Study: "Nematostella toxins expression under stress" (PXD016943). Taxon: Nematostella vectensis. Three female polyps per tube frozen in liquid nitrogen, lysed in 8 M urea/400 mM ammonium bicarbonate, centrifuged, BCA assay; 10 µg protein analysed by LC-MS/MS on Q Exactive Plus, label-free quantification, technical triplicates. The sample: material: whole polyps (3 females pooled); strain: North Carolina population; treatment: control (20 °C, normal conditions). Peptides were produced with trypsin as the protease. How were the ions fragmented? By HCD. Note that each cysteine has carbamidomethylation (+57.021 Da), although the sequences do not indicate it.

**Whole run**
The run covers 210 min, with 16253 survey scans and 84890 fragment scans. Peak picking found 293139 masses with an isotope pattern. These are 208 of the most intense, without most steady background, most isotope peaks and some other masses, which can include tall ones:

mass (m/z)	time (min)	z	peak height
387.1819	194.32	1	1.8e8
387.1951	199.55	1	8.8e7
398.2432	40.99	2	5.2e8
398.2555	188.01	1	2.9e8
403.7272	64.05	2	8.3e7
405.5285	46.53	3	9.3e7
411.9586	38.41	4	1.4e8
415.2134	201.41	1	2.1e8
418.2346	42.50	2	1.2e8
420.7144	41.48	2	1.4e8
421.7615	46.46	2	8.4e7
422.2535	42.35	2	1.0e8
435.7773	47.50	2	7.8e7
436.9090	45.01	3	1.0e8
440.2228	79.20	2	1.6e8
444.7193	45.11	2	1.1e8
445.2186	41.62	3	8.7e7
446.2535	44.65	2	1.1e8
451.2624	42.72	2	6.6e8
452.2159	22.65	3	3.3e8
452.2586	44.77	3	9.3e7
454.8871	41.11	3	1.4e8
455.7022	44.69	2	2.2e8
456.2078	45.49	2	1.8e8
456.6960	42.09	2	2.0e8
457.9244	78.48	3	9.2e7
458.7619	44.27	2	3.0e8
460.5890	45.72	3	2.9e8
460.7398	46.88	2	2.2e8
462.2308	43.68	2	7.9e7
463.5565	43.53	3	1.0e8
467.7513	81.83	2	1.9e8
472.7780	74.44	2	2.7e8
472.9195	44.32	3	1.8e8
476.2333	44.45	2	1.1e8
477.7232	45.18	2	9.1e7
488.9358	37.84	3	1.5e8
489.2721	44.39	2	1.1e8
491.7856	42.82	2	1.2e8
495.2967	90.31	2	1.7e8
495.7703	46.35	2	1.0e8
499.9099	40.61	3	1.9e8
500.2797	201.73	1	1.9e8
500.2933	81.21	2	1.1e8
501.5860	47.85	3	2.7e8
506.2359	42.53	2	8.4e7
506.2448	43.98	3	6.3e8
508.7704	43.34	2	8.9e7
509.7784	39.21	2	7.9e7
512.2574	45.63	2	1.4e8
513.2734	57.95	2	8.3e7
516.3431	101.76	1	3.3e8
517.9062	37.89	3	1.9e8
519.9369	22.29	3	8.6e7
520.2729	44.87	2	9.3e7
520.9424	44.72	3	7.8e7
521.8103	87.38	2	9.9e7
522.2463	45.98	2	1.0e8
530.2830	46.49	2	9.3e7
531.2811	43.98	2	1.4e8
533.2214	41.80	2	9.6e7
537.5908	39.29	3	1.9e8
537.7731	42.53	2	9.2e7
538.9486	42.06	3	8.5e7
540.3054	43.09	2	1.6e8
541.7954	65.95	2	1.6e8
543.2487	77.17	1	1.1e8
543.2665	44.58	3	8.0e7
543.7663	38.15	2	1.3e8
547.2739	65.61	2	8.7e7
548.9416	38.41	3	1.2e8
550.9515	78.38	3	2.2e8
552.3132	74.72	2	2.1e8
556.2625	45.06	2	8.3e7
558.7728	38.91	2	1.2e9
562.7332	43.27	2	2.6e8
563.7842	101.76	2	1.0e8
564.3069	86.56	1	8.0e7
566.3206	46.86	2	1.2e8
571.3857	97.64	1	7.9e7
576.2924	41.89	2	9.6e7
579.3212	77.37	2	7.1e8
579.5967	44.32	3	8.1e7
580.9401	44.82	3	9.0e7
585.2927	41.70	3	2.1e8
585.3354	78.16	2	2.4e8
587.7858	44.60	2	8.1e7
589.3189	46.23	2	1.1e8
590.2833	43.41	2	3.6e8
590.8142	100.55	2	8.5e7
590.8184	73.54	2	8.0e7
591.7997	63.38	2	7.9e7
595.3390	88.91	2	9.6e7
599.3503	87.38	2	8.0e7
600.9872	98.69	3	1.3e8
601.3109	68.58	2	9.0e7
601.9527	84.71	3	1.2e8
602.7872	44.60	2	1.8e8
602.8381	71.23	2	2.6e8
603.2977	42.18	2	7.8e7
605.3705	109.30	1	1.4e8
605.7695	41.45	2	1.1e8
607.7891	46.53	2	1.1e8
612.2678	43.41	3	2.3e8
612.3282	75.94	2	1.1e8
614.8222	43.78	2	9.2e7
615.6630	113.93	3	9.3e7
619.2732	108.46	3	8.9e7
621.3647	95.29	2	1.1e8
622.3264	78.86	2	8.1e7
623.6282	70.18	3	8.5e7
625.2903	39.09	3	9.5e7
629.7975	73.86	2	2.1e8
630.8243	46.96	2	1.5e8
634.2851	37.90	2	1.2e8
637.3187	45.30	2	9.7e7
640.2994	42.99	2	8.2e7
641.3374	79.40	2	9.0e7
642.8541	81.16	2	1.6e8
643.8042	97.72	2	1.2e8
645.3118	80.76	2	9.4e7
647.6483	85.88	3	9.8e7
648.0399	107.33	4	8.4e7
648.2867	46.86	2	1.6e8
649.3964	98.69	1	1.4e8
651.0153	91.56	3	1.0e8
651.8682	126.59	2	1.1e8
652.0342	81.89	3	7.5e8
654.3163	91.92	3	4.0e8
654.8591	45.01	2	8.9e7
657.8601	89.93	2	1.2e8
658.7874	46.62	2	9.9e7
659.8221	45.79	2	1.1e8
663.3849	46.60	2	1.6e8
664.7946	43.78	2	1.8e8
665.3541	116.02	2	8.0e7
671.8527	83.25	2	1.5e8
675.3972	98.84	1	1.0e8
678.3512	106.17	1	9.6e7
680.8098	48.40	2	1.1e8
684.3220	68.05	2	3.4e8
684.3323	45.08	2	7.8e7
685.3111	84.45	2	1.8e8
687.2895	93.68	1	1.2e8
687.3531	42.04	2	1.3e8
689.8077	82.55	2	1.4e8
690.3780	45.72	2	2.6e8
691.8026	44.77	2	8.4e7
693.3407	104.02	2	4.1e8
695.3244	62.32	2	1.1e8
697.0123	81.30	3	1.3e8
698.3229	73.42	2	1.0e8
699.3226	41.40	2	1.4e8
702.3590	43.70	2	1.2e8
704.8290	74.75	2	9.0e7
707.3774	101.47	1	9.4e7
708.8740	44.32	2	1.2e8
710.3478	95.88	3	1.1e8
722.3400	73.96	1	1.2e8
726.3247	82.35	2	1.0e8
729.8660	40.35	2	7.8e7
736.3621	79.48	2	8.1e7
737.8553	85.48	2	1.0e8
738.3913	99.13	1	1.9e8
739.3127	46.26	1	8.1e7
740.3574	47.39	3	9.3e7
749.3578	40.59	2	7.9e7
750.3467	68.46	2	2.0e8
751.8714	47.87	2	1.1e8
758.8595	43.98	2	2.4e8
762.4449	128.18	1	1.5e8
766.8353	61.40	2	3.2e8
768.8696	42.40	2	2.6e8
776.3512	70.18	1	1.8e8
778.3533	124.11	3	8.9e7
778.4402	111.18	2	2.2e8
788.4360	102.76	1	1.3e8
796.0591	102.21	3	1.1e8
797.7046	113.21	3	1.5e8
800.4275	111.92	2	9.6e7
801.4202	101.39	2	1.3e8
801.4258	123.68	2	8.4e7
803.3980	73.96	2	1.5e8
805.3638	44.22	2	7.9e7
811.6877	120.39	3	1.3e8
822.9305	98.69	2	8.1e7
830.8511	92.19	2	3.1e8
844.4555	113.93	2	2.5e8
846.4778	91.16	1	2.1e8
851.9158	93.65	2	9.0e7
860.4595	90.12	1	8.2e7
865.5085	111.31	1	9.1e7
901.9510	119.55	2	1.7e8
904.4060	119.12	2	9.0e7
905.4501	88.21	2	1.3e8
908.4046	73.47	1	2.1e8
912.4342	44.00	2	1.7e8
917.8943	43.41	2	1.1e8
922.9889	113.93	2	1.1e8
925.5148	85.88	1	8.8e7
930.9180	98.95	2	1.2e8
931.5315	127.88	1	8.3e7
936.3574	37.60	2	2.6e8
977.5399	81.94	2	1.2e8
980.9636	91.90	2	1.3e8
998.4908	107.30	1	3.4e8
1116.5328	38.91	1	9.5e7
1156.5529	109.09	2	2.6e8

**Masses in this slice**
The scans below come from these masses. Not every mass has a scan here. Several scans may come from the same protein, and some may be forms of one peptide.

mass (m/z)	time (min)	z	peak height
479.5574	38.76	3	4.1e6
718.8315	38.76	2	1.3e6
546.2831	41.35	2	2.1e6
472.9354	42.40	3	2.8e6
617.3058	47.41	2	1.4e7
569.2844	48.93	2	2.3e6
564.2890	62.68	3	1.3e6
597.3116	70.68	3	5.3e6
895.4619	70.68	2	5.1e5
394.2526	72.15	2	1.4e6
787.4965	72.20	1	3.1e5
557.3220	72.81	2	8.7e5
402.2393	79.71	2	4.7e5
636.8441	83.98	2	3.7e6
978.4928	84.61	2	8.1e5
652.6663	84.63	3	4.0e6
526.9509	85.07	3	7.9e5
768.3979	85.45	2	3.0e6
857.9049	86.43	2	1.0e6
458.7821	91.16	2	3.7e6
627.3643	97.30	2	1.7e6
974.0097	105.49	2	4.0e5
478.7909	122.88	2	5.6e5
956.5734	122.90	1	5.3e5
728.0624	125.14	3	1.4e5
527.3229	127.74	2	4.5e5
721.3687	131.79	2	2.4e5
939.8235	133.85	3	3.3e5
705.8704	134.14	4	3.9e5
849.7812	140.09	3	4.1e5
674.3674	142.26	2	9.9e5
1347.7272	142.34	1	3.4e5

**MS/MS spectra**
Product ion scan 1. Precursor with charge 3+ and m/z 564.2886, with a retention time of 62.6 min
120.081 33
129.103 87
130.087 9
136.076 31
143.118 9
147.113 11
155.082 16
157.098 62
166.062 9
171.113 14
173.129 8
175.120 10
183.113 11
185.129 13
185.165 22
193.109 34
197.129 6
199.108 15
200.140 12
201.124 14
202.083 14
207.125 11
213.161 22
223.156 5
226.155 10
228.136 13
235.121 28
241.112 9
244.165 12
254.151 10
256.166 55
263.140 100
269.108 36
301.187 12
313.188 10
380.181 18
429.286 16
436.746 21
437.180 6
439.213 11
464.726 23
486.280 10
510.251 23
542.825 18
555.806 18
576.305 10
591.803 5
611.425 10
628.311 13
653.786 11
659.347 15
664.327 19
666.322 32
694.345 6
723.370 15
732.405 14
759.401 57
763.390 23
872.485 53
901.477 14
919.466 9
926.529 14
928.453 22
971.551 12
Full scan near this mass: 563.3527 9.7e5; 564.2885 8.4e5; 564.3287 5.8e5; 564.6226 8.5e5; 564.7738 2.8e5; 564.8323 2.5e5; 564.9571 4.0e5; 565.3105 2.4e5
Top candidate: HMGLAPGVPHSDTKPF
How sure: 0.85
Not ruled out: none of these 0.15
Source protein: Large ribosomal subunit protein uL15/eL18 domain-containing protein (NEMVEDRAFT_v1g236404, A7RJH9)
What each peak is: 263.14 y2 | 694.35 y6 | 928.45 y8 | 464.73 y8++ | 269.11 b2 | 439.21 b4 | 510.25 b5 | 664.33 b7 | 763.39 b8 | 241.11 a2 | 254.15 internal-PGV | 437.18 internal-PHSD | 666.32 internal-PHSDTK | 120.08 Imm-F

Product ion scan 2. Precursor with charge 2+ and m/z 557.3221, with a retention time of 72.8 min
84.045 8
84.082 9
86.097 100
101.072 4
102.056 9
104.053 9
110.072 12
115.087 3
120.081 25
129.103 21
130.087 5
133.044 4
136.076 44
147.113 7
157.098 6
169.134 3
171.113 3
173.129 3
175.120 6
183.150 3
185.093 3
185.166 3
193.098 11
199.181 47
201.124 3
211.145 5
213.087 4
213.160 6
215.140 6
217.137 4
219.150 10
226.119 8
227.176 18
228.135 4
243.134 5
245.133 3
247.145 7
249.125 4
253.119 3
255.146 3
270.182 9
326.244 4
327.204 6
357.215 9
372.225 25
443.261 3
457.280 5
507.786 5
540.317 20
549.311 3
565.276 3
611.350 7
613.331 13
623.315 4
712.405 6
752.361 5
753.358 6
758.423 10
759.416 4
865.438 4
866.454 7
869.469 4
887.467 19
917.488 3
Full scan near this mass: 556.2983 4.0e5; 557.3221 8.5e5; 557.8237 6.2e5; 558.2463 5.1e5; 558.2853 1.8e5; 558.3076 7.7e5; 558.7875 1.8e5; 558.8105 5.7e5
Top candidate: LIEFAPAPQK
How sure: 0.99
Source protein: UTP--glucose-1-phosphate uridylyltransferase (NEMVEDRAFT_v1g178554, A7RIW3)
What each peak is: 147.11 y1 | 372.23 y3 | 443.26 y4 | 540.32 y5 | 611.35 y6 | 758.42 y7 | 887.47 y8 | 227.18 b2 | 129.10 y1-H2O | 130.09 y1-NH3 | 199.18 a2 | 215.14 internal-IE-CO | 226.12 internal-PQ | 243.13 internal-IE | 84.05 Imm-E-H2O | 84.08 Imm-K-NH3 | 86.10 Imm-L/I | 101.07 Imm-Q | 102.06 Imm-E | 120.08 Imm-F

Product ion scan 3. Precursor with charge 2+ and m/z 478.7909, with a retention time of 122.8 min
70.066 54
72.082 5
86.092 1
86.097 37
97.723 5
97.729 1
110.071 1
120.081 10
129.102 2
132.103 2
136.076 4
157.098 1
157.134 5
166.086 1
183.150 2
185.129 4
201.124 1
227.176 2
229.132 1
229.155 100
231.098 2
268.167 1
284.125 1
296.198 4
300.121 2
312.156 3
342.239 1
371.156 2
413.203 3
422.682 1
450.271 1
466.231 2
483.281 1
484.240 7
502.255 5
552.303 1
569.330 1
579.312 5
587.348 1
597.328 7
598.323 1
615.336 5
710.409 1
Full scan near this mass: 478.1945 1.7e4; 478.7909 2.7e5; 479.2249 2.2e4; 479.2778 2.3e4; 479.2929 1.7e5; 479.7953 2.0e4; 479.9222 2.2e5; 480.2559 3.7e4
Top candidate: IATESLLPL
How sure: 0.99
Source protein: UTP--glucose-1-phosphate uridylyltransferase (NEMVEDRAFT_v1g178554, A7RIW3)
What each peak is: 132.10 y1 | 229.16 y2 | 342.24 y3 | 185.13 b2 | 502.26 b5 | 615.34 b6 | 268.17 b3-H2O | 484.24 b5-H2O | 597.33 b6-H2O | 710.41 b7-H2O | 157.13 a2 | 201.12 internal-SL | 227.18 internal-LL | 231.10 internal-TE | 70.07 Imm-P | 86.10 Imm-L/I

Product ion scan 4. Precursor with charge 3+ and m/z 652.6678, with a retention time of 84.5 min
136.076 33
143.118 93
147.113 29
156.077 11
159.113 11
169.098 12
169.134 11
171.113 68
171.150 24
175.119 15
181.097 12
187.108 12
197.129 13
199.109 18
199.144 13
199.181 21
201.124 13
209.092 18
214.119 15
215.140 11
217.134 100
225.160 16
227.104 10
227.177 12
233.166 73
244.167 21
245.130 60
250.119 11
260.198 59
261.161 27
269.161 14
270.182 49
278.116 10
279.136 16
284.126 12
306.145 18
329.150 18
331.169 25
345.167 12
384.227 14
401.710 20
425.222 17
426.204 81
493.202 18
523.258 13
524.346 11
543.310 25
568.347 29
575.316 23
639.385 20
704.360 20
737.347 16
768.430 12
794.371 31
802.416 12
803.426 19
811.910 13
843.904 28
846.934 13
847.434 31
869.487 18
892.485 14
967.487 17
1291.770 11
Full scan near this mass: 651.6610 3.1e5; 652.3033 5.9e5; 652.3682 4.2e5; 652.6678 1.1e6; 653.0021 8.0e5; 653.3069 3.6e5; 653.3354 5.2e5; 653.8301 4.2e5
Top candidate: GLVVNYDEVSHAEPADIK
How sure: 0.90
Source protein: UTP--glucose-1-phosphate uridylyltransferase (NEMVEDRAFT_v1g178554, A7RIW3)
What each peak is: 147.11 y1 | 260.20 y2 | 543.31 y5 | 967.49 y9 | 737.35 y13++ | 794.37 y14++ | 843.90 y15++ | 171.11 b2 | 270.18 b3 | 143.12 a2 | 284.13 internal-PAD | 136.08 Imm-Y
Probably co-isolated: VAPEEHPVLLTEAPLNPK (3+), giving 244.17 y2 | 568.35 y5 | 639.39 y6 | 768.43 y7 | 1291.77 y12

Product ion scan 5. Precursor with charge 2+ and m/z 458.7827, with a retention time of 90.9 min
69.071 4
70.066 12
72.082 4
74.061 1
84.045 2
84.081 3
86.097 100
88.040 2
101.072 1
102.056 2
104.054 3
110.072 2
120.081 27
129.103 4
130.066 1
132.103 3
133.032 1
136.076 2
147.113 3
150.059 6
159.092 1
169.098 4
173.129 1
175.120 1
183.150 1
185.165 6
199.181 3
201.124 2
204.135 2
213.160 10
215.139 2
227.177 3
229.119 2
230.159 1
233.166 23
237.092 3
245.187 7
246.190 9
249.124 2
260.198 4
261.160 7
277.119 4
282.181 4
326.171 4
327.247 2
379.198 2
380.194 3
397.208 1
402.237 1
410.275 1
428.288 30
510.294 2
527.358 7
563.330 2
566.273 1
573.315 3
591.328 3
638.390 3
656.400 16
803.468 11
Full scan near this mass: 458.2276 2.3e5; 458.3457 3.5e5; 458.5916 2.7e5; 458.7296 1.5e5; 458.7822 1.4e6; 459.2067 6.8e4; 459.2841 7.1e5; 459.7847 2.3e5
Top candidate: IFEVPALK
How sure: 0.99
Source protein: Large ribosomal subunit protein uL15/eL18 domain-containing protein (NEMVEDRAFT_v1g236404, A7RJH9)
What each peak is: 147.11 y1 | 260.20 y2 | 428.29 y4 | 527.36 y5 | 656.40 y6 | 803.47 y7 | 402.24 y7++ | 261.16 b2 | 129.10 y1-H2O | 410.28 y4-H2O | 638.39 y6-H2O | 233.17 a2 | 169.10 internal-PA | 201.12 internal-EV-CO | 229.12 internal-EV | 249.12 internal-FE-CO | 277.12 internal-FE | 282.18 internal-PAL | 326.17 internal-EVP | 397.21 internal-EVPA | 70.07 Imm-P | 72.08 Imm-V | 84.05 Imm-E-H2O | 84.08 Imm-K-NH3 | 86.10 Imm-L/I | 102.06 Imm-E | 120.08 Imm-F

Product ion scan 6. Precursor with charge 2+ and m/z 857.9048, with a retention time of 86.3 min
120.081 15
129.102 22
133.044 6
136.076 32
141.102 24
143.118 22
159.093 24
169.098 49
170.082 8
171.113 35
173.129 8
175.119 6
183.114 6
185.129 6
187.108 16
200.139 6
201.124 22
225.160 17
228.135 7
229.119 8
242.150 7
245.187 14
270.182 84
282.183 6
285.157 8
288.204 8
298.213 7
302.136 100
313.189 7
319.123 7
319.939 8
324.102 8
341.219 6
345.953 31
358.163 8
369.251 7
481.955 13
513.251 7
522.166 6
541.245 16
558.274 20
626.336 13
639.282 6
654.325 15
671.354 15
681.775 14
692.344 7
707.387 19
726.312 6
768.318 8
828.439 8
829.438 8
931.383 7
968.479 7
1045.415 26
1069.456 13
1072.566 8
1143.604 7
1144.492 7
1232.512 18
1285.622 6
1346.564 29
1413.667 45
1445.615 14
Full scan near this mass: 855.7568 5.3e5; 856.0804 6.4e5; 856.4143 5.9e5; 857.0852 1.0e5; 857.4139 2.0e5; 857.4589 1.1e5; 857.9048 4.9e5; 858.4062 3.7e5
Against scan 4, this peptide measures about 241.19 Da lighter. The peaks in common include scan 4's b2 and b3. Shifted by that mass: that scan's y9 to 726.31 (y7 here).
Top candidate: GLVVNYDEVSHAEPAD
How sure: 0.99
Source protein: UTP--glucose-1-phosphate uridylyltransferase (NEMVEDRAFT_v1g178554, A7RIW3)
What each peak is: 302.14 y3 | 639.28 y6 | 726.31 y7 | 1069.46 y10 | 1232.51 y11 | 1346.56 y12 | 1445.62 y13 | 171.11 b2 | 270.18 b3 | 369.25 b4 | 1413.67 b13 | 143.12 a2 | 141.10 internal-PA-CO | 169.10 internal-PA | 187.11 internal-VS | 201.12 internal-EV-CO | 229.12 internal-EV | 313.19 internal-VVN | 136.08 Imm-Y

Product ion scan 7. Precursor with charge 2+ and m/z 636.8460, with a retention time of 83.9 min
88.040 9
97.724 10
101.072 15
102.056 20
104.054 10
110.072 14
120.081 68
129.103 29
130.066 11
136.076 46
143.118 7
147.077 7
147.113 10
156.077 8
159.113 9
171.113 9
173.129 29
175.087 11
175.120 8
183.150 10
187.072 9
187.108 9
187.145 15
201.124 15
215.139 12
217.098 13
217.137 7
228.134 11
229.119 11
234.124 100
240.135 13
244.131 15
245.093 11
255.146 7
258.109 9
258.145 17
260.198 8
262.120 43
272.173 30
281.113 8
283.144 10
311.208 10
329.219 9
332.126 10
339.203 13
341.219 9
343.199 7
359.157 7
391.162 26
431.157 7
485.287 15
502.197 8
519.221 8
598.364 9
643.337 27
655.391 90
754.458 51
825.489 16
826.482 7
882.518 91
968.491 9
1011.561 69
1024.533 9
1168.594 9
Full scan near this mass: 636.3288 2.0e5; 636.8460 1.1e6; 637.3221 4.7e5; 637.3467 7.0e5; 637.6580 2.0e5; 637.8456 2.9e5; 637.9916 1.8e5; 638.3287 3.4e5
Top candidate: NFEGAVGINVPR
How sure: 0.99
Source protein: UTP--glucose-1-phosphate uridylyltransferase (NEMVEDRAFT_v1g178554, A7RIW3)
What each peak is: 175.12 y1 | 272.17 y2 | 485.29 y4 | 598.36 y5 | 655.39 y6 | 754.46 y7 | 825.49 y8 | 882.52 y9 | 1011.56 y10 | 262.12 b2 | 391.16 b3 | 519.22 b5 | 255.15 y2-NH3 | 245.09 b2-NH3 | 431.16 b4-NH3 | 502.20 b5-NH3 | 234.12 a2 | 143.12 internal-AV-CO | 171.11 internal-AV | 187.07 internal-EG | 228.13 internal-IN | 258.11 internal-EGA | 341.22 internal-AVGI | 102.06 Imm-E | 120.08 Imm-F

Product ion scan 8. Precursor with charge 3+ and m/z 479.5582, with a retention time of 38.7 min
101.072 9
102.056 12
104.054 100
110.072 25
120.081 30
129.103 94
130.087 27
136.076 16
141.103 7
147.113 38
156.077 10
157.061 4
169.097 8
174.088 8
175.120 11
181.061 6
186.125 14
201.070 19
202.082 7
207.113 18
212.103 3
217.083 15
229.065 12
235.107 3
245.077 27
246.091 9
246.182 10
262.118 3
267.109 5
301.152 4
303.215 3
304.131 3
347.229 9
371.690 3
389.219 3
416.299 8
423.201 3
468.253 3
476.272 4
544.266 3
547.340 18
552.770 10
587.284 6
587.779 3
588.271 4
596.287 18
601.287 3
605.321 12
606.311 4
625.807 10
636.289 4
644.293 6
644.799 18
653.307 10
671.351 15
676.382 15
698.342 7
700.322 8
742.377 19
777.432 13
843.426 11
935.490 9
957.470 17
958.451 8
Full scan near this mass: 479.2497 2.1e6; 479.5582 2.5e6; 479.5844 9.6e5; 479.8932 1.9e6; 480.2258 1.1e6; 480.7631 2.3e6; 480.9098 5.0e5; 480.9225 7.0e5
Top candidate: MNSFNTHEETVK
How sure: 0.99
Source protein: UTP--glucose-1-phosphate uridylyltransferase (NEMVEDRAFT_v1g178554, A7RIW3)
What each peak is: 147.11 y1 | 246.18 y2 | 347.23 y3 | 476.27 y4 | 605.32 y5 | 742.38 y6 | 371.69 y6++ | 843.43 y7 | 957.47 y8 | 552.77 y9++ | 596.29 y10++ | 653.31 y11++ | 246.09 b2 | 129.10 y1-H2O | 130.09 y1-NH3 | 587.28 y10-H2O++ | 587.78 y10-NH3++ | 644.80 y11-NH3++ | 229.07 b2-NH3 | 174.09 internal-NS-CO | 202.08 internal-NS | 207.11 internal-SF-CO | 235.11 internal-SF | 262.12 internal-FN | 267.11 internal-HE | 102.06 Imm-E | 104.05 Imm-M | 110.07 Imm-H | 120.08 Imm-F

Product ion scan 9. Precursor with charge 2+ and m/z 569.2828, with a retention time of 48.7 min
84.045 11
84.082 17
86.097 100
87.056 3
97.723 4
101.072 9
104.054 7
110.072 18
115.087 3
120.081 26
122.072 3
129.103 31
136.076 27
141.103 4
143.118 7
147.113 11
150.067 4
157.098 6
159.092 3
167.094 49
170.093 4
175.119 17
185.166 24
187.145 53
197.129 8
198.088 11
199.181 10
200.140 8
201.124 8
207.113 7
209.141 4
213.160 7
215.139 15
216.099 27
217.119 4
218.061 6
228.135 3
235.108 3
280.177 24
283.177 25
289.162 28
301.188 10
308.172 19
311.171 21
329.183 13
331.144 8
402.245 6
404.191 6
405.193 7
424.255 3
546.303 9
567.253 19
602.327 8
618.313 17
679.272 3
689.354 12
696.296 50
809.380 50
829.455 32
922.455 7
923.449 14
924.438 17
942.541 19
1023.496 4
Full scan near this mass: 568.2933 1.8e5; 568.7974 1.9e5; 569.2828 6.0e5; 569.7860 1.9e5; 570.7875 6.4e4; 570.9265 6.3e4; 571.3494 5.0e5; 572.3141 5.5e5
Top candidate: GGTLIEYDNR
How sure: 0.99
Source protein: UTP--glucose-1-phosphate uridylyltransferase (NEMVEDRAFT_v1g178554, A7RIW3)
What each peak is: 175.12 y1 | 289.16 y2 | 404.19 y3 | 567.25 y4 | 696.30 y5 | 809.38 y6 | 405.19 y6++ | 216.10 b3 | 329.18 b4 | 679.27 y5-NH3 | 198.09 b3-H2O | 311.17 b4-H2O | 424.26 b5-H2O | 87.06 a2 | 301.19 a4 | 84.05 Imm-E-H2O | 86.10 Imm-L/I | 136.08 Imm-Y

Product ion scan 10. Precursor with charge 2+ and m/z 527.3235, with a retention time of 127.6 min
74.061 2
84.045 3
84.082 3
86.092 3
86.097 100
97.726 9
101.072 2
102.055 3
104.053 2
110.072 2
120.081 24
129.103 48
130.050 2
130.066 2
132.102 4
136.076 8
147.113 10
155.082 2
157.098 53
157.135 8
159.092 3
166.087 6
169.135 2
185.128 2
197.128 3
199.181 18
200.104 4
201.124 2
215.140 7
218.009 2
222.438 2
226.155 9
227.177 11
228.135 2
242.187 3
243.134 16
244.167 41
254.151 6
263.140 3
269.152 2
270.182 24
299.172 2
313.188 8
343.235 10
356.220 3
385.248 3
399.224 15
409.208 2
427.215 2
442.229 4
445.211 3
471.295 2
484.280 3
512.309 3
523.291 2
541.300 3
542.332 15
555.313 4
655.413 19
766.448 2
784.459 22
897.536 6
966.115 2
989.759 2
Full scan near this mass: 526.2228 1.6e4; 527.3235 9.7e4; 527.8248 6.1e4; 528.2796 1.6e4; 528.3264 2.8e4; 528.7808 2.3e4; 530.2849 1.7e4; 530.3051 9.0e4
Top candidate: [Carbamyl]-LLEIAQVPK
How sure: 0.90
Source protein: UTP--glucose-1-phosphate uridylyltransferase (NEMVEDRAFT_v1g178554, A7RIW3)
What each peak is: 147.11 y1 | 244.17 y2 | 343.24 y3 | 471.30 y4 | 542.33 y5 | 655.41 y6 | 784.46 y7 | 897.54 y8 | 157.10 b1 | 270.18 b2 | 399.22 b3 | 512.31 b4 | 226.16 y2-H2O | 766.45 y7-H2O | 129.10 a1 | 242.19 a2 | 157.14 internal-IA-CO | 169.14 internal-VP-CO | 185.13 internal-IA | 197.13 internal-VP | 200.10 internal-AQ | 215.14 internal-LE-CO | 228.14 internal-QV | 243.13 internal-LE | 299.17 internal-AQV | 313.19 internal-IAQ | 356.22 internal-LEI | 442.23 internal-EIAQ | 84.05 Imm-E-H2O | 84.08 Imm-K-NH3 | 86.10 Imm-L/I | 101.07 Imm-Q | 102.06 Imm-E

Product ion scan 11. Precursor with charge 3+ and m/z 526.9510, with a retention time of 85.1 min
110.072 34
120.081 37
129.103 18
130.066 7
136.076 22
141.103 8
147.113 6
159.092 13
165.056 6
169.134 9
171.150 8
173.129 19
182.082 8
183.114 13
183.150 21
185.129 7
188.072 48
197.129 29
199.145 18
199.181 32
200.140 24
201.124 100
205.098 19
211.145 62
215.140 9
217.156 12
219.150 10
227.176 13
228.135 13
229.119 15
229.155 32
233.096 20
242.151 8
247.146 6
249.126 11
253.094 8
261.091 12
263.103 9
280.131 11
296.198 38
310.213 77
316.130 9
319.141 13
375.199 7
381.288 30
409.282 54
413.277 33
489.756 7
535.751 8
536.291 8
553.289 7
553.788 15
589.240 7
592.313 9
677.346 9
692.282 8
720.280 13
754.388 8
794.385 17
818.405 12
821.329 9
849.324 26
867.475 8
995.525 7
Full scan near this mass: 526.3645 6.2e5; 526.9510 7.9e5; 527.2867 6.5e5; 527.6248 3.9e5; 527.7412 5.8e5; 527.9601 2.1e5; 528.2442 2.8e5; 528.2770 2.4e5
Top candidate: DLNIQQIEHLNNK
How sure: 0.75
Not ruled out: none of these 0.25
Source protein: UTP--glucose-1-phosphate uridylyltransferase (NEMVEDRAFT_v1g178554, A7RIW3), if the peptide is right
What each peak is: 147.11 y1 | 375.20 y3 | 754.39 y6 | 867.48 y7 | 995.53 y8 | 229.12 b2 | 129.10 y1-H2O | 489.76 y8-NH3++ | 553.29 y9-H2O++ | 553.79 y9-NH3++ | 201.12 a2 | 110.07 Imm-H

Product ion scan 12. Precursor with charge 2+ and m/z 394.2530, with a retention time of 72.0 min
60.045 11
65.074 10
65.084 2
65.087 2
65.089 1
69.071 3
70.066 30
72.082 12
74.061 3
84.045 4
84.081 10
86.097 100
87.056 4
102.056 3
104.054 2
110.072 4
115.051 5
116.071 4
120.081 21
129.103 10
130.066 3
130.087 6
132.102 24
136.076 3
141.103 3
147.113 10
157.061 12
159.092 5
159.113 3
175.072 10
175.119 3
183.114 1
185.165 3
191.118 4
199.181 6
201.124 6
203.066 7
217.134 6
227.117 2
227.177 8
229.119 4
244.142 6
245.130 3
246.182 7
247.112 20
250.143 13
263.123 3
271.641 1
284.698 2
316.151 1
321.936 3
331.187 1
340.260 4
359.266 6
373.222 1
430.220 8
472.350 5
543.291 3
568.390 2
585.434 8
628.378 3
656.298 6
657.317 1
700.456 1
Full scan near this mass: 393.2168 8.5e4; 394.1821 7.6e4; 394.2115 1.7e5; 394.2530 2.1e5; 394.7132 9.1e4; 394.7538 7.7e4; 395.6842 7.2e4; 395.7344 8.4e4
Top candidate: SDLLLVK
How sure: 0.90
Source protein: UTP--glucose-1-phosphate uridylyltransferase (NEMVEDRAFT_v1g178554, A7RIW3)
What each peak is: 147.11 y1 | 246.18 y2 | 359.27 y3 | 472.35 y4 | 585.43 y5 | 700.46 y6 | 203.07 b2 | 316.15 b3 | 129.10 y1-H2O | 130.09 y1-NH3 | 60.05 a1 | 175.07 a2 | 340.26 internal-LLL | 72.08 Imm-V | 84.08 Imm-K-NH3 | 86.10 Imm-L/I

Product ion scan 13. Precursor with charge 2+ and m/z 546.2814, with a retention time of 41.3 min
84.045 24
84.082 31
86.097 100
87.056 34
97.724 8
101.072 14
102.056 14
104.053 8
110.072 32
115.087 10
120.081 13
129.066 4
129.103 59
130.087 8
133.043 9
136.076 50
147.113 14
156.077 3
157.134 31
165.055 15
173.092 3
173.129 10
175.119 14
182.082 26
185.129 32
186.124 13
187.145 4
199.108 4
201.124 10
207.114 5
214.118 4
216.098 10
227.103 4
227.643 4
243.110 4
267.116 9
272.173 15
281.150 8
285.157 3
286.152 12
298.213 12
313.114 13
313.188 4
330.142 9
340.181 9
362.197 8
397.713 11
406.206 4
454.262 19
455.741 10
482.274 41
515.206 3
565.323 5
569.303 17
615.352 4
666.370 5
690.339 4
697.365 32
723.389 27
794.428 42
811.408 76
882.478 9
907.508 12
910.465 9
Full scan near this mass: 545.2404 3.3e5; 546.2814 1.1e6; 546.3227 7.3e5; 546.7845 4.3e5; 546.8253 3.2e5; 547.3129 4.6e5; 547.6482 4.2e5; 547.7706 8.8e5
Top candidate: REPVSQNVY
How sure: 0.99
Source protein: Large ribosomal subunit protein uL15/eL18 domain-containing protein (NEMVEDRAFT_v1g236404, A7RJH9)
What each peak is: 182.08 y1 | 281.15 y2 | 286.15 b2 | 482.27 b4 | 569.30 b5 | 285.16 b5++ | 697.37 b6 | 811.41 b7 | 406.21 b7++ | 455.74 b8++ | 340.18 b6-H2O++ | 330.14 internal-SQN | 84.05 Imm-E-H2O | 87.06 Imm-N | 101.07 Imm-Q | 102.06 Imm-E | 136.08 Imm-Y

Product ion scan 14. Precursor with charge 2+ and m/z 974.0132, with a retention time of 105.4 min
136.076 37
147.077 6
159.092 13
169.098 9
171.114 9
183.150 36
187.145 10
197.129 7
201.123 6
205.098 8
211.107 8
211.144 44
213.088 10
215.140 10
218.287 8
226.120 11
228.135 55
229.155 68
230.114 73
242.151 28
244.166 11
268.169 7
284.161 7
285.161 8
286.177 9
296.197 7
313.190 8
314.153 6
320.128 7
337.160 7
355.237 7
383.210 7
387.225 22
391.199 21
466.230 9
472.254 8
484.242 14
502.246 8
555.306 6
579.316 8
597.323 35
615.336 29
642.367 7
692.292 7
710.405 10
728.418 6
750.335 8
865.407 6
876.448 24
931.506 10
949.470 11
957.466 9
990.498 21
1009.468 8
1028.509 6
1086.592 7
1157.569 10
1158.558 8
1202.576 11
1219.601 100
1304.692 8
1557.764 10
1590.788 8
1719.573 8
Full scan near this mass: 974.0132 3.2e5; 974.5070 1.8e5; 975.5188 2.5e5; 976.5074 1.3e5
Relative to scan 3, this peptide measures about 990.44 Da heavier. Shared peaks include scan 3's b5 and b6. Shifted by that mass: that scan's y2 to 1219.60 (y11 here).
Top candidate: IATESLLPLASTYDKNPN
How sure: 0.90
Source protein: UTP--glucose-1-phosphate uridylyltransferase (NEMVEDRAFT_v1g178554, A7RIW3)
What each peak is: 230.11 y2 | 472.25 y4 | 750.34 y6 | 1009.47 y9 | 1219.60 y11 | 286.18 b3 | 502.25 b5 | 615.34 b6 | 728.42 b7 | 213.09 y2-NH3 | 1202.58 y11-NH3 | 268.17 b3-H2O | 484.24 b5-H2O | 597.32 b6-H2O | 710.41 b7-H2O | 136.08 Imm-Y

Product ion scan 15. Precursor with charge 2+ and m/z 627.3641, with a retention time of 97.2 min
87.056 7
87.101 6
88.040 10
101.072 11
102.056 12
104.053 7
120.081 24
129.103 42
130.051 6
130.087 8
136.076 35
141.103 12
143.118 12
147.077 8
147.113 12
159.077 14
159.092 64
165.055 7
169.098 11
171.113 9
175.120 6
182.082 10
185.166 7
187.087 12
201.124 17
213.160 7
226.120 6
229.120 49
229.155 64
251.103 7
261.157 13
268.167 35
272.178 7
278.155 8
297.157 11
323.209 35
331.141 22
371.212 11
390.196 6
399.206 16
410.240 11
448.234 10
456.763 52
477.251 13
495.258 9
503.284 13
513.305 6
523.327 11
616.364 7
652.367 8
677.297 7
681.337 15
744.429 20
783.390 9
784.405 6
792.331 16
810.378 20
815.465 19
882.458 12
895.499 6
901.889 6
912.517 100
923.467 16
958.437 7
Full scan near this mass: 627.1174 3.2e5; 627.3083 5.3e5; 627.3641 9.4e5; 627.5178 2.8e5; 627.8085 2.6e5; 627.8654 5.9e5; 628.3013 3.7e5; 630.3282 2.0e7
Top candidate: IDIPAGAILENK
How sure: 0.99
Source protein: UTP--glucose-1-phosphate uridylyltransferase (NEMVEDRAFT_v1g178554, A7RIW3)
What each peak is: 147.11 y1 | 261.16 y2 | 390.20 y3 | 503.28 y4 | 616.36 y5 | 744.43 y7 | 815.47 y8 | 912.52 y9 | 456.76 y9++ | 513.31 y10++ | 229.12 b2 | 129.10 y1-H2O | 130.09 y1-NH3 | 895.50 y9-NH3 | 201.12 a2 | 226.12 internal-PAG | 297.16 internal-PAGA | 410.24 internal-PAGAI | 523.33 internal-PAGAIL | 87.06 Imm-N | 88.04 Imm-D | 102.06 Imm-E

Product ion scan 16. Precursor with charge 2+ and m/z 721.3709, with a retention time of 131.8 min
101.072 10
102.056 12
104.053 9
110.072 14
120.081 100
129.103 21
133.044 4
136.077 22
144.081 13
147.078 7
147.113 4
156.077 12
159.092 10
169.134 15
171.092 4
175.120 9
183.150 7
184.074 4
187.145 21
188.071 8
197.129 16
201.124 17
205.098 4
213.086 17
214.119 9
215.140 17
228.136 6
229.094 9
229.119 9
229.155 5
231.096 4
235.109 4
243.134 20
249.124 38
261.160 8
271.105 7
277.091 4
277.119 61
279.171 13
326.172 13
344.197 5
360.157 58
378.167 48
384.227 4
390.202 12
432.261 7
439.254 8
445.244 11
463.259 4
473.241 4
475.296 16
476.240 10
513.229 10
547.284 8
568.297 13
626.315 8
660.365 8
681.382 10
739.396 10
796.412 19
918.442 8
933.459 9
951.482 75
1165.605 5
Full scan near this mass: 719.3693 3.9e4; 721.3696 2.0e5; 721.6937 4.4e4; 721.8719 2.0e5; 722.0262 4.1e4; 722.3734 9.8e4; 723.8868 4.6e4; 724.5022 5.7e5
Top candidate: FETIPDLLELDH
How sure: 0.99
Source protein: UTP--glucose-1-phosphate uridylyltransferase (NEMVEDRAFT_v1g178554, A7RIW3)
What each peak is: 156.08 y1 | 271.11 y2 | 513.23 y4 | 626.32 y5 | 739.40 y6 | 951.48 y8 | 476.24 y8++ | 1165.61 y10 | 277.12 b2 | 378.17 b3 | 933.46 y8-H2O | 360.16 b3-H2O | 473.24 b4-H2O | 249.12 a2 | 187.15 internal-TI-CO | 197.13 internal-TI-H2O | 201.12 internal-DL-CO | 213.09 internal-PD | 215.14 internal-TI | 229.12 internal-DL | 231.10 internal-ET | 243.13 internal-LE | 326.17 internal-IPD | 439.25 internal-IPDL | 568.30 internal-PDLLE | 681.38 internal-PDLLEL | 102.06 Imm-E | 110.07 Imm-H | 120.08 Imm-F

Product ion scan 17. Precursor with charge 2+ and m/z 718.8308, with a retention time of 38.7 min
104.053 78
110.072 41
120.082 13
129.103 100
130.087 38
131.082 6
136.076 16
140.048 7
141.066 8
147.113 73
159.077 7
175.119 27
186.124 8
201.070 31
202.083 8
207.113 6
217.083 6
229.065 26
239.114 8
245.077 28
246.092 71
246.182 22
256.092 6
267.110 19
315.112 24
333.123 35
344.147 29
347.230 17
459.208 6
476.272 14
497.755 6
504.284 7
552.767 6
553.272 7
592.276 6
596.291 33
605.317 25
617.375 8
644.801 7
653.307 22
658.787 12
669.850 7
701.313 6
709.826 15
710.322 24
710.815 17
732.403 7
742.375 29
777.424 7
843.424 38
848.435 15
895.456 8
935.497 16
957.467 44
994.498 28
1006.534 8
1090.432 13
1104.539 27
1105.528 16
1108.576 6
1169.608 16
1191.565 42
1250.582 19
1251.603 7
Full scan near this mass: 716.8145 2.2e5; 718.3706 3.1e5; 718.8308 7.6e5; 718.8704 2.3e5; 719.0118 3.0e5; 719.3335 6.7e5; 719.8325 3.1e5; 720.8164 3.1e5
Same neutral mass as scan 8, at another charge and at about the same time. Shared peaks include scan 8's y4, y5, y6, y7, y8, y9++, y10++ and y11++.
Top candidate: MNSFNTHEETVK
How sure: 0.99
Source protein: UTP--glucose-1-phosphate uridylyltransferase (NEMVEDRAFT_v1g178554, A7RIW3)
What each peak is: 147.11 y1 | 246.18 y2 | 347.23 y3 | 476.27 y4 | 605.32 y5 | 742.38 y6 | 843.42 y7 | 957.47 y8 | 1104.54 y9 | 552.77 y9++ | 1191.57 y10 | 596.29 y10++ | 653.31 y11++ | 246.09 b2 | 333.12 b3 | 1090.43 b9 | 129.10 y1-H2O | 130.09 y1-NH3 | 644.80 y11-NH3++ | 229.07 b2-NH3 | 315.11 b3-H2O | 709.83 prec-H2O++ | 710.32 prec-NH3++ | 202.08 internal-NS | 239.11 internal-TH | 267.11 internal-HE | 459.21 internal-EETV | 104.05 Imm-M | 110.07 Imm-H | 120.08 Imm-F | 553.27 y9++ isotope

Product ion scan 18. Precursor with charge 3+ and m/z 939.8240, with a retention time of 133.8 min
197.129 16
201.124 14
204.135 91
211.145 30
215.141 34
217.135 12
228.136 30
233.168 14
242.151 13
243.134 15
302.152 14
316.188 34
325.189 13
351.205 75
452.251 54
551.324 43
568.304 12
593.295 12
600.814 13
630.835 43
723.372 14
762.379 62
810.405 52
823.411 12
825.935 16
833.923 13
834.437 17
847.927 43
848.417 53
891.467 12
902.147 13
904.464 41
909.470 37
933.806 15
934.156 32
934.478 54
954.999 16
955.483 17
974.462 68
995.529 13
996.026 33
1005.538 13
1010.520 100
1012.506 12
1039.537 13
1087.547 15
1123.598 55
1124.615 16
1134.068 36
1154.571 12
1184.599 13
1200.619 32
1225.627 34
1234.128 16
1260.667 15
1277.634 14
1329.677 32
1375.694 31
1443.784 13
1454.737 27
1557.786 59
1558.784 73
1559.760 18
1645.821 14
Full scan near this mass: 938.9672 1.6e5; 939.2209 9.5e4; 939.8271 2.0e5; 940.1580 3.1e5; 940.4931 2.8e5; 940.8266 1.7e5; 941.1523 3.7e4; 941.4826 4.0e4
Top candidate: DRFETIPDLLELDHLTVSGDVTFGK
How sure: 0.99
Source protein: UTP--glucose-1-phosphate uridylyltransferase (NEMVEDRAFT_v1g178554, A7RIW3)
What each peak is: 204.14 y2 | 351.21 y3 | 452.25 y4 | 551.32 y5 | 723.37 y7 | 810.41 y8 | 909.47 y9 | 1010.52 y10 | 1123.60 y11 | 1260.67 y12 | 630.84 y12++ | 1375.69 y13 | 762.38 b6 | 974.46 b8 | 1087.55 b9 | 1200.62 b10 | 600.81 b10++ | 1329.68 b11 | 1557.79 b13 | 847.93 b14++ | 904.46 b15++ | 955.00 b16++ | 1134.07 b20++ | 1234.13 b22++ | 891.47 y9-H2O | 995.53 b17-H2O++ | 996.03 b17-NH3++ | 1039.54 b18-NH3++ | 1225.63 b22-NH3++ | 933.81 prec-H2O+++ | 197.13 internal-TI-H2O | 201.12 internal-TV | 211.15 internal-IP | 215.14 internal-TI | 243.13 internal-LE | 568.30 internal-PDLLE | 1558.78 b13 isotope

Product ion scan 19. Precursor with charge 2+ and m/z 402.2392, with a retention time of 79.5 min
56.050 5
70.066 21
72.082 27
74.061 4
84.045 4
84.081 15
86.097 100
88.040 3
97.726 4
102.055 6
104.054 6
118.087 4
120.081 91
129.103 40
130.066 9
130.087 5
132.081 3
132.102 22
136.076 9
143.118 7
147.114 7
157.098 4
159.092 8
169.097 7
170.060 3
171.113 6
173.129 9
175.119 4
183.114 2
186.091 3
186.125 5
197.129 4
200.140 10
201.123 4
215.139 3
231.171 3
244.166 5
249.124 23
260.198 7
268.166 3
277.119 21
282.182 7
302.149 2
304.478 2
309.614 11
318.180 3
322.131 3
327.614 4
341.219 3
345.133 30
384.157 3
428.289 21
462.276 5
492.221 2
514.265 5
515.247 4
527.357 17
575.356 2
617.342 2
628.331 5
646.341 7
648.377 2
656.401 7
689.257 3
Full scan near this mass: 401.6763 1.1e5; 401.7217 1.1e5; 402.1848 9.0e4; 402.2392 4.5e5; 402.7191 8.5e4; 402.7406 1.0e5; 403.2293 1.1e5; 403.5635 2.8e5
Against scan 5, the neutral mass is about 113.09 Da lighter. Recurring here: scan 5's y1, y2, y4, y5 and y6.
Top candidate: FEVPALK
How sure: 0.98
Source protein: Large ribosomal subunit protein uL15/eL18 domain-containing protein (NEMVEDRAFT_v1g236404, A7RJH9)
What each peak is: 147.11 y1 | 260.20 y2 | 428.29 y4 | 527.36 y5 | 656.40 y6 | 277.12 b2 | 129.10 y1-H2O | 130.09 y1-NH3 | 249.12 a2 | 169.10 internal-PA | 197.13 internal-VP | 268.17 internal-VPA | 282.18 internal-PAL | 70.07 Imm-P | 72.08 Imm-V | 84.05 Imm-E-H2O | 84.08 Imm-K-NH3 | 86.10 Imm-L/I | 102.06 Imm-E | 120.08 Imm-F

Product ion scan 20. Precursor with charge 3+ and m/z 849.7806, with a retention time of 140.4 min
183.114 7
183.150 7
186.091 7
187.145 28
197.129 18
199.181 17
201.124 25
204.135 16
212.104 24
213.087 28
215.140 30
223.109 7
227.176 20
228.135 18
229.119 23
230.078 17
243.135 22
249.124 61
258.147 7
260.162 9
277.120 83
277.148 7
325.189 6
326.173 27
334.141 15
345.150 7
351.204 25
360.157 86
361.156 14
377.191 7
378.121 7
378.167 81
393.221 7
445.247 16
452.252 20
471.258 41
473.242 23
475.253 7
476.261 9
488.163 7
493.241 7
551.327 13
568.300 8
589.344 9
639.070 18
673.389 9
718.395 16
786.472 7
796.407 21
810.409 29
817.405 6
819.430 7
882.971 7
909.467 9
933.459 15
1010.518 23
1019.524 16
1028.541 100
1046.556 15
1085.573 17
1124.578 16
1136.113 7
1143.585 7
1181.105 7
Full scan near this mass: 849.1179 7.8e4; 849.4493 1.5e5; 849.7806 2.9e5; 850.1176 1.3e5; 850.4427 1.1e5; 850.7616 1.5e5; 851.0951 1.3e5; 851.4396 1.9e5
Top candidate: FETIPDLLELDHLTVSGDVTFGK at M+1
How sure: 0.90
Source protein: UTP--glucose-1-phosphate uridylyltransferase (NEMVEDRAFT_v1g178554, A7RIW3)
What each peak is: 204.14 y2 | 351.20 y3 | 452.25 y4 | 551.33 y5 | 810.41 y8 | 909.47 y9 | 1010.52 y10 | 1028.54 y19++ | 277.12 b2 | 378.17 b3 | 819.43 b14++ | 1019.52 y19-H2O++ | 360.16 b3-H2O | 473.24 b4-H2O | 249.12 a2 | 183.11 internal-TV-H2O | 187.15 internal-TI-CO | 197.13 internal-TI-H2O | 199.18 internal-LL-CO | 201.12 internal-TV | 213.09 internal-PD | 215.14 internal-TI | 227.18 internal-LL | 229.12 internal-DL | 243.14 internal-LE | 326.17 internal-IPD | 568.30 internal-PDLLE

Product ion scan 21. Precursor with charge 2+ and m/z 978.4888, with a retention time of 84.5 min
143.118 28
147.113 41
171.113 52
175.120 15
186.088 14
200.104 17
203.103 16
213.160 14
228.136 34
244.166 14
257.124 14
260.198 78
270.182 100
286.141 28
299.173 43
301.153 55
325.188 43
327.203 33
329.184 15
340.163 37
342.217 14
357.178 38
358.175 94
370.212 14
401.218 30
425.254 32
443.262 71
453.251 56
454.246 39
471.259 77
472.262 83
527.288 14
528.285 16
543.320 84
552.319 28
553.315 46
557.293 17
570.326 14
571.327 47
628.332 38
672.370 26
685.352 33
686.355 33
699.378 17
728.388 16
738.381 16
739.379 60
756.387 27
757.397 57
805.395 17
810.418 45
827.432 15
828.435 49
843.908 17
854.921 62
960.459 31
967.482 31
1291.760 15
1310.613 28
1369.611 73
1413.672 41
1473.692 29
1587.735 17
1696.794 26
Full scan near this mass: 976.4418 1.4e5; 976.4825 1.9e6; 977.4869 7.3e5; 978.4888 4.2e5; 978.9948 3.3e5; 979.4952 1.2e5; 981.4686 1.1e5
The same neutral mass as scan 4, in a different charge state and at about the same time. Shared peaks include that scan's b2, b3, y1, y2, y5, y9 and y15++.
Top candidate: GLVVNYDEVSHAEPADIK
How sure: 0.90
Source protein: UTP--glucose-1-phosphate uridylyltransferase (NEMVEDRAFT_v1g178554, A7RIW3)
What each peak is: 147.11 y1 | 260.20 y2 | 543.32 y5 | 672.37 y6 | 967.48 y9 | 1310.61 y12 | 1473.69 y13 | 1587.74 y14 | 843.91 y15++ | 171.11 b2 | 270.18 b3 | 1413.67 b13 | 1696.79 b16 | 143.12 a2

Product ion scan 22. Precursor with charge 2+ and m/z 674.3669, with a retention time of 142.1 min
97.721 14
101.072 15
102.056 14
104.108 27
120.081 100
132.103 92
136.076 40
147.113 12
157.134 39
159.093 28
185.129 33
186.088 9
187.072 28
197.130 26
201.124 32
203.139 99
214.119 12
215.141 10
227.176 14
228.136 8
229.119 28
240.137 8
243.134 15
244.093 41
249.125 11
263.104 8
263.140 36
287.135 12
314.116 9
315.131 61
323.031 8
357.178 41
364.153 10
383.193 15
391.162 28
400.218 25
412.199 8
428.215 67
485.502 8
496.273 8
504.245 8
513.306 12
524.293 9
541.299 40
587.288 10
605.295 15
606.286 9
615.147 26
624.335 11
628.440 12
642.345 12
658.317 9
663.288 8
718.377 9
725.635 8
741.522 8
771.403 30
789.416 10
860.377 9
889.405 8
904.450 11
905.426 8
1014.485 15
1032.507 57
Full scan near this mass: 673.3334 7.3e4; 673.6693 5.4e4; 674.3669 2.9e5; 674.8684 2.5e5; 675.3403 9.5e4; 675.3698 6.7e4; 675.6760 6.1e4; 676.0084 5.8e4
Top candidate: AGGEILTFDQLAL
How sure: 0.99
Source protein: Large ribosomal subunit protein uL15/eL18 domain-containing protein (NEMVEDRAFT_v1g236404, A7RJH9)
What each peak is: 132.10 y1 | 203.14 y2 | 186.09 b3 | 315.13 b4 | 428.22 b5 | 541.30 b6 | 642.35 b7 | 789.42 b8 | 904.45 b9 | 1032.51 b10 | 185.13 y2-H2O | 624.34 b7-H2O | 771.40 b8-H2O | 1014.49 b10-H2O | 101.07 a2 | 287.14 a4 | 400.22 a5 | 513.31 a6 | 187.07 internal-GE | 197.13 internal-LT-H2O | 215.14 internal-LT | 227.18 internal-IL | 243.13 internal-EI | 244.09 internal-DQ | 249.13 internal-TF | 263.10 internal-FD | 357.18 internal-DQL | 364.15 internal-TFD | 391.16 internal-FDQ | 504.25 internal-FDQL | 102.06 Imm-E | 120.08 Imm-F

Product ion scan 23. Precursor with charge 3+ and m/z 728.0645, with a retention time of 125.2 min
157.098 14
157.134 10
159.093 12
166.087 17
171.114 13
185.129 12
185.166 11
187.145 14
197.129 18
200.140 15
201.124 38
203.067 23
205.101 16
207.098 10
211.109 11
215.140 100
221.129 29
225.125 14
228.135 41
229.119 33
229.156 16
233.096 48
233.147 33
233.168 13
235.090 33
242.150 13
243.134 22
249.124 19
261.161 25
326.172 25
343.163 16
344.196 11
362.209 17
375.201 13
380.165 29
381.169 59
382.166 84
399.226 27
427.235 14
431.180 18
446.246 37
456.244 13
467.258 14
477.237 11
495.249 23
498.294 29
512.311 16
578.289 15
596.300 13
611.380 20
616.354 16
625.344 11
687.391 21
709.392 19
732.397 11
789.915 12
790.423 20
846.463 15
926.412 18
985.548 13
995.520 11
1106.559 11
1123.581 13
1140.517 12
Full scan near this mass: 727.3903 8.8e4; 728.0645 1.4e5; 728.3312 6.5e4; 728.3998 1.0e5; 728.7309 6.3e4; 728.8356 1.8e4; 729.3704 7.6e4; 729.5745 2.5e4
Top candidate: ELTFLDLNIQQIEHLNNK
How sure: 0.99
Source protein: UTP--glucose-1-phosphate uridylyltransferase (NEMVEDRAFT_v1g178554, A7RIW3)
What each peak is: 261.16 y2 | 375.20 y3 | 625.34 y5 | 995.52 y8 | 1123.58 y9 | 732.40 y12++ | 789.92 y13++ | 846.46 y14++ | 243.13 b2 | 1106.56 y9-NH3 | 225.13 b2-H2O | 326.17 b3-H2O | 215.14 a2 | 343.16 internal-DLN | 344.20 internal-LTF-H2O | 362.21 internal-LTF | 456.24 internal-LDLN | 477.24 internal-TFLD | 790.42 y13++ isotope

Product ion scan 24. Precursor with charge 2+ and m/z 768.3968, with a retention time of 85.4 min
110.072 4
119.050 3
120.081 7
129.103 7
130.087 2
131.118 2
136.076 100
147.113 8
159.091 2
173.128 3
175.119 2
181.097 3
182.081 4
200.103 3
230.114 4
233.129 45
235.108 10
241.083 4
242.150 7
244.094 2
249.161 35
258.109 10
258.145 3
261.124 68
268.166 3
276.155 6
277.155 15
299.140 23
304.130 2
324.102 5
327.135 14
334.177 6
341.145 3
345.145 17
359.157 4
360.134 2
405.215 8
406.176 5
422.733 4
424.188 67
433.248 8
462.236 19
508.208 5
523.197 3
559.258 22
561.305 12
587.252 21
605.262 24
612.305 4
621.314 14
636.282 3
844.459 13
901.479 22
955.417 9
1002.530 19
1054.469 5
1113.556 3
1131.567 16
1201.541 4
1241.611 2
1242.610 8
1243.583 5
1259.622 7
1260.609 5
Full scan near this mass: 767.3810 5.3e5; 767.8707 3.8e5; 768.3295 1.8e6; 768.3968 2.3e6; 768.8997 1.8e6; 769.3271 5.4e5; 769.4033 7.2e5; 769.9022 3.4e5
Top candidate: YLQETGPSVVWEK
How sure: 0.99
Source protein: UTP--glucose-1-phosphate uridylyltransferase (NEMVEDRAFT_v1g178554, A7RIW3)
What each peak is: 147.11 y1 | 276.16 y2 | 462.24 y3 | 561.31 y4 | 844.46 y7 | 422.73 y7++ | 901.48 y8 | 1002.53 y9 | 1131.57 y10 | 1259.62 y11 | 277.16 b2 | 405.22 b3 | 129.10 y1-H2O | 130.09 y1-NH3 | 258.15 y2-H2O | 1113.56 y10-H2O | 1241.61 y11-H2O | 621.31 y11-H2O++ | 1242.61 b11-H2O | 249.16 a2 | 230.11 internal-QE-CO | 242.15 internal-LQ | 258.11 internal-QE | 341.15 internal-QET-H2O | 359.16 internal-QET | 136.08 Imm-Y | 159.09 Imm-W

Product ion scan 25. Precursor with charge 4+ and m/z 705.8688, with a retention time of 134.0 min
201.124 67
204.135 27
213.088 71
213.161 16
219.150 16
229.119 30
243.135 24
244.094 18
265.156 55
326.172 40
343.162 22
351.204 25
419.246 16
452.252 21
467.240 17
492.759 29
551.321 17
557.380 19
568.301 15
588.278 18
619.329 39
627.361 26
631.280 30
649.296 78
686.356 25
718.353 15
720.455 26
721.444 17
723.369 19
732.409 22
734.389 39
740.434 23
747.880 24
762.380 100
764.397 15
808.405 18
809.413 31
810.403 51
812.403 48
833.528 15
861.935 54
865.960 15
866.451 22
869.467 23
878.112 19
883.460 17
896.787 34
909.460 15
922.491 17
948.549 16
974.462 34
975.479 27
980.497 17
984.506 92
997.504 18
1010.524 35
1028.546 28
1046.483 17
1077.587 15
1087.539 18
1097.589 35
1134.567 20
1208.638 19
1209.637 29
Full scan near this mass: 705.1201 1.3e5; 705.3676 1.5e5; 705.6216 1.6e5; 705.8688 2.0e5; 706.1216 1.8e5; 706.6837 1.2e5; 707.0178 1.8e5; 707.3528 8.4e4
Top candidate: DRFETIPDLLELDHLTVSGDVTFGK at M+3
How sure: 0.99
Source protein: UTP--glucose-1-phosphate uridylyltransferase (NEMVEDRAFT_v1g178554, A7RIW3)
What each peak is: 204.14 y2 | 351.20 y3 | 452.25 y4 | 551.32 y5 | 723.37 y7 | 810.40 y8 | 1010.52 y10 | 809.41 y15++ | 865.96 y16++ | 922.49 y17++ | 1028.55 y19++ | 649.30 b5 | 762.38 b6 | 974.46 b8 | 1087.54 b9 | 631.28 b5-H2O | 734.39 a6 | 326.17 internal-IPD | 568.30 internal-PDLLE

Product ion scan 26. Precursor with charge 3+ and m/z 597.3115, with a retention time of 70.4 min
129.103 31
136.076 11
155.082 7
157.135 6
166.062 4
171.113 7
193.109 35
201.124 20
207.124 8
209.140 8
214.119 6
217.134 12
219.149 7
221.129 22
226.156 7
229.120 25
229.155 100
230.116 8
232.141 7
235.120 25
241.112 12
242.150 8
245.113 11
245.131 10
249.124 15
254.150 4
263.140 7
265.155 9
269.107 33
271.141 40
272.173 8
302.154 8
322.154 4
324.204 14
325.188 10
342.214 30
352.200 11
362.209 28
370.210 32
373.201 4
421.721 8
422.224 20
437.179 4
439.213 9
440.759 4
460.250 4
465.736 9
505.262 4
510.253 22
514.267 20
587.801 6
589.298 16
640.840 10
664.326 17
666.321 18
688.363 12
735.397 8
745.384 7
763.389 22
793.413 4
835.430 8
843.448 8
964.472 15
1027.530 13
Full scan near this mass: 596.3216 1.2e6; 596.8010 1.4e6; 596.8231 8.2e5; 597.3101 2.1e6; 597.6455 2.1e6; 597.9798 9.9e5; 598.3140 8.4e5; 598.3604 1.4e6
Relative to scan 1, the neutral mass is about 99.07 Da heavier. Recurring here: that scan's b2, b4, b5, b7 and b8. Shifted by that mass, divided by the ion's charge: that scan's y2 to 362.21 (y3 here), y6 to 793.41 (y7 here), y8 to 1027.53 (y9 here), y8++ to 514.27 (y9++ here).
Top candidate: HMGLAPGVPHSDTKPFV
How sure: 0.99
Source protein: Large ribosomal subunit protein uL15/eL18 domain-containing protein (NEMVEDRAFT_v1g236404, A7RJH9)
What each peak is: 265.16 y2 | 362.21 y3 | 793.41 y7 | 465.74 y8++ | 1027.53 y9 | 514.27 y9++ | 640.84 y12++ | 269.11 b2 | 439.21 b4 | 510.25 b5 | 664.33 b7 | 763.39 b8 | 688.36 y6-H2O | 505.26 y9-H2O++ | 589.30 b6-H2O | 745.38 b8-H2O | 421.72 b9-H2O++ | 241.11 a2 | 735.40 a8 | 242.15 internal-GLA | 254.15 internal-PGV | 302.15 internal-MGL | 322.15 internal-PHS | 325.19 internal-APGV | 437.18 internal-PHSD | 666.32 internal-PHSDTK

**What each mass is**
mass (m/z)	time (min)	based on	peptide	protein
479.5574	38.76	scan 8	MNSFNTHEETVK	UTP--glucose-1-phosphate uridylyltransferase (A7RIW3)
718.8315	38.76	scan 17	MNSFNTHEETVK	UTP--glucose-1-phosphate uridylyltransferase (A7RIW3)
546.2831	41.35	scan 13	REPVSQNVY	Large ribosomal subunit protein uL15/eL18 domain-containing protein (A7RJH9)
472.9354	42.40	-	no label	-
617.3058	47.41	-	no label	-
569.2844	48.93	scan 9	GGTLIEYDNR	UTP--glucose-1-phosphate uridylyltransferase (A7RIW3)
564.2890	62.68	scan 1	HMGLAPGVPHSDTKPF	Large ribosomal subunit protein uL15/eL18 domain-containing protein (A7RJH9)
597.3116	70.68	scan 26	HMGLAPGVPHSDTKPFV	Large ribosomal subunit protein uL15/eL18 domain-containing protein (A7RJH9)
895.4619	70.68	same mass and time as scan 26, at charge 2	HMGLAPGVPHSDTKPFV	Large ribosomal subunit protein uL15/eL18 domain-containing protein (A7RJH9)
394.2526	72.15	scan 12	SDLLLVK	UTP--glucose-1-phosphate uridylyltransferase (A7RIW3)
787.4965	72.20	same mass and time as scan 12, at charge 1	SDLLLVK	UTP--glucose-1-phosphate uridylyltransferase (A7RIW3)
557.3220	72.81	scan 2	LIEFAPAPQK	UTP--glucose-1-phosphate uridylyltransferase (A7RIW3)
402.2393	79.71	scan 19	FEVPALK	Large ribosomal subunit protein uL15/eL18 domain-containing protein (A7RJH9)
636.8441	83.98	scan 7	NFEGAVGINVPR	UTP--glucose-1-phosphate uridylyltransferase (A7RIW3)
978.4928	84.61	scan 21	GLVVNYDEVSHAEPADIK	UTP--glucose-1-phosphate uridylyltransferase (A7RIW3)
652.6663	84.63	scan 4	GLVVNYDEVSHAEPADIK	UTP--glucose-1-phosphate uridylyltransferase (A7RIW3)
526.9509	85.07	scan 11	DLNIQQIEHLNNK (uncertain)	UTP--glucose-1-phosphate uridylyltransferase (A7RIW3), if the peptide is right
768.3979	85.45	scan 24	YLQETGPSVVWEK	UTP--glucose-1-phosphate uridylyltransferase (A7RIW3)
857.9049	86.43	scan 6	GLVVNYDEVSHAEPAD	UTP--glucose-1-phosphate uridylyltransferase (A7RIW3)
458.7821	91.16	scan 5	IFEVPALK	Large ribosomal subunit protein uL15/eL18 domain-containing protein (A7RJH9)
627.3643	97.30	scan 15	IDIPAGAILENK	UTP--glucose-1-phosphate uridylyltransferase (A7RIW3)
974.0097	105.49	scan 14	IATESLLPLASTYDKNPN	UTP--glucose-1-phosphate uridylyltransferase (A7RIW3)
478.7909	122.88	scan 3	IATESLLPL	UTP--glucose-1-phosphate uridylyltransferase (A7RIW3)
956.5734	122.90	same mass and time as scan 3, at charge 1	IATESLLPL	UTP--glucose-1-phosphate uridylyltransferase (A7RIW3)
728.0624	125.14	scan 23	ELTFLDLNIQQIEHLNNK	UTP--glucose-1-phosphate uridylyltransferase (A7RIW3)
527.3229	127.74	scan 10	[Carbamyl]-LLEIAQVPK	UTP--glucose-1-phosphate uridylyltransferase (A7RIW3)
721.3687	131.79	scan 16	FETIPDLLELDH	UTP--glucose-1-phosphate uridylyltransferase (A7RIW3)
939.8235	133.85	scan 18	DRFETIPDLLELDHLTVSGDVTFGK	UTP--glucose-1-phosphate uridylyltransferase (A7RIW3)
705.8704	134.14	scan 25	DRFETIPDLLELDHLTVSGDVTFGK at M+3	UTP--glucose-1-phosphate uridylyltransferase (A7RIW3)
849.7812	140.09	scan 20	FETIPDLLELDHLTVSGDVTFGK at M+1	UTP--glucose-1-phosphate uridylyltransferase (A7RIW3)
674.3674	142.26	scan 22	AGGEILTFDQLAL	Large ribosomal subunit protein uL15/eL18 domain-containing protein (A7RJH9)
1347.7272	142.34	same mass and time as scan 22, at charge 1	AGGEILTFDQLAL	Large ribosomal subunit protein uL15/eL18 domain-containing protein (A7RJH9)

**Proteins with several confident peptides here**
- Scans 1, 5, 13, 19, 22 and 26: 6 peptides of Large ribosomal subunit protein uL15/eL18 domain-containing protein (NEMVEDRAFT_v1g236404, A7RJH9). These scans cover residues 16-24, 92-99, 116-128 and 151-167 of its 188 residues.
- Scans 2, 3, 4, 6, 7, 8, 9, 10, 12, 14, 15, 16, 17, 18, 20, 21, 23, 24 and 25: 16 peptides of UTP--glucose-1-phosphate uridylyltransferase (NEMVEDRAFT_v1g178554, A7RIW3). These scans cover residues 35-44, 61-73, 80-97, 130-147, 157-168, 191-208, 284-293, 296-304, 370-381, 391-397, 436-460 and 478-489 of its 500 residues. Scan 11 may belong here too.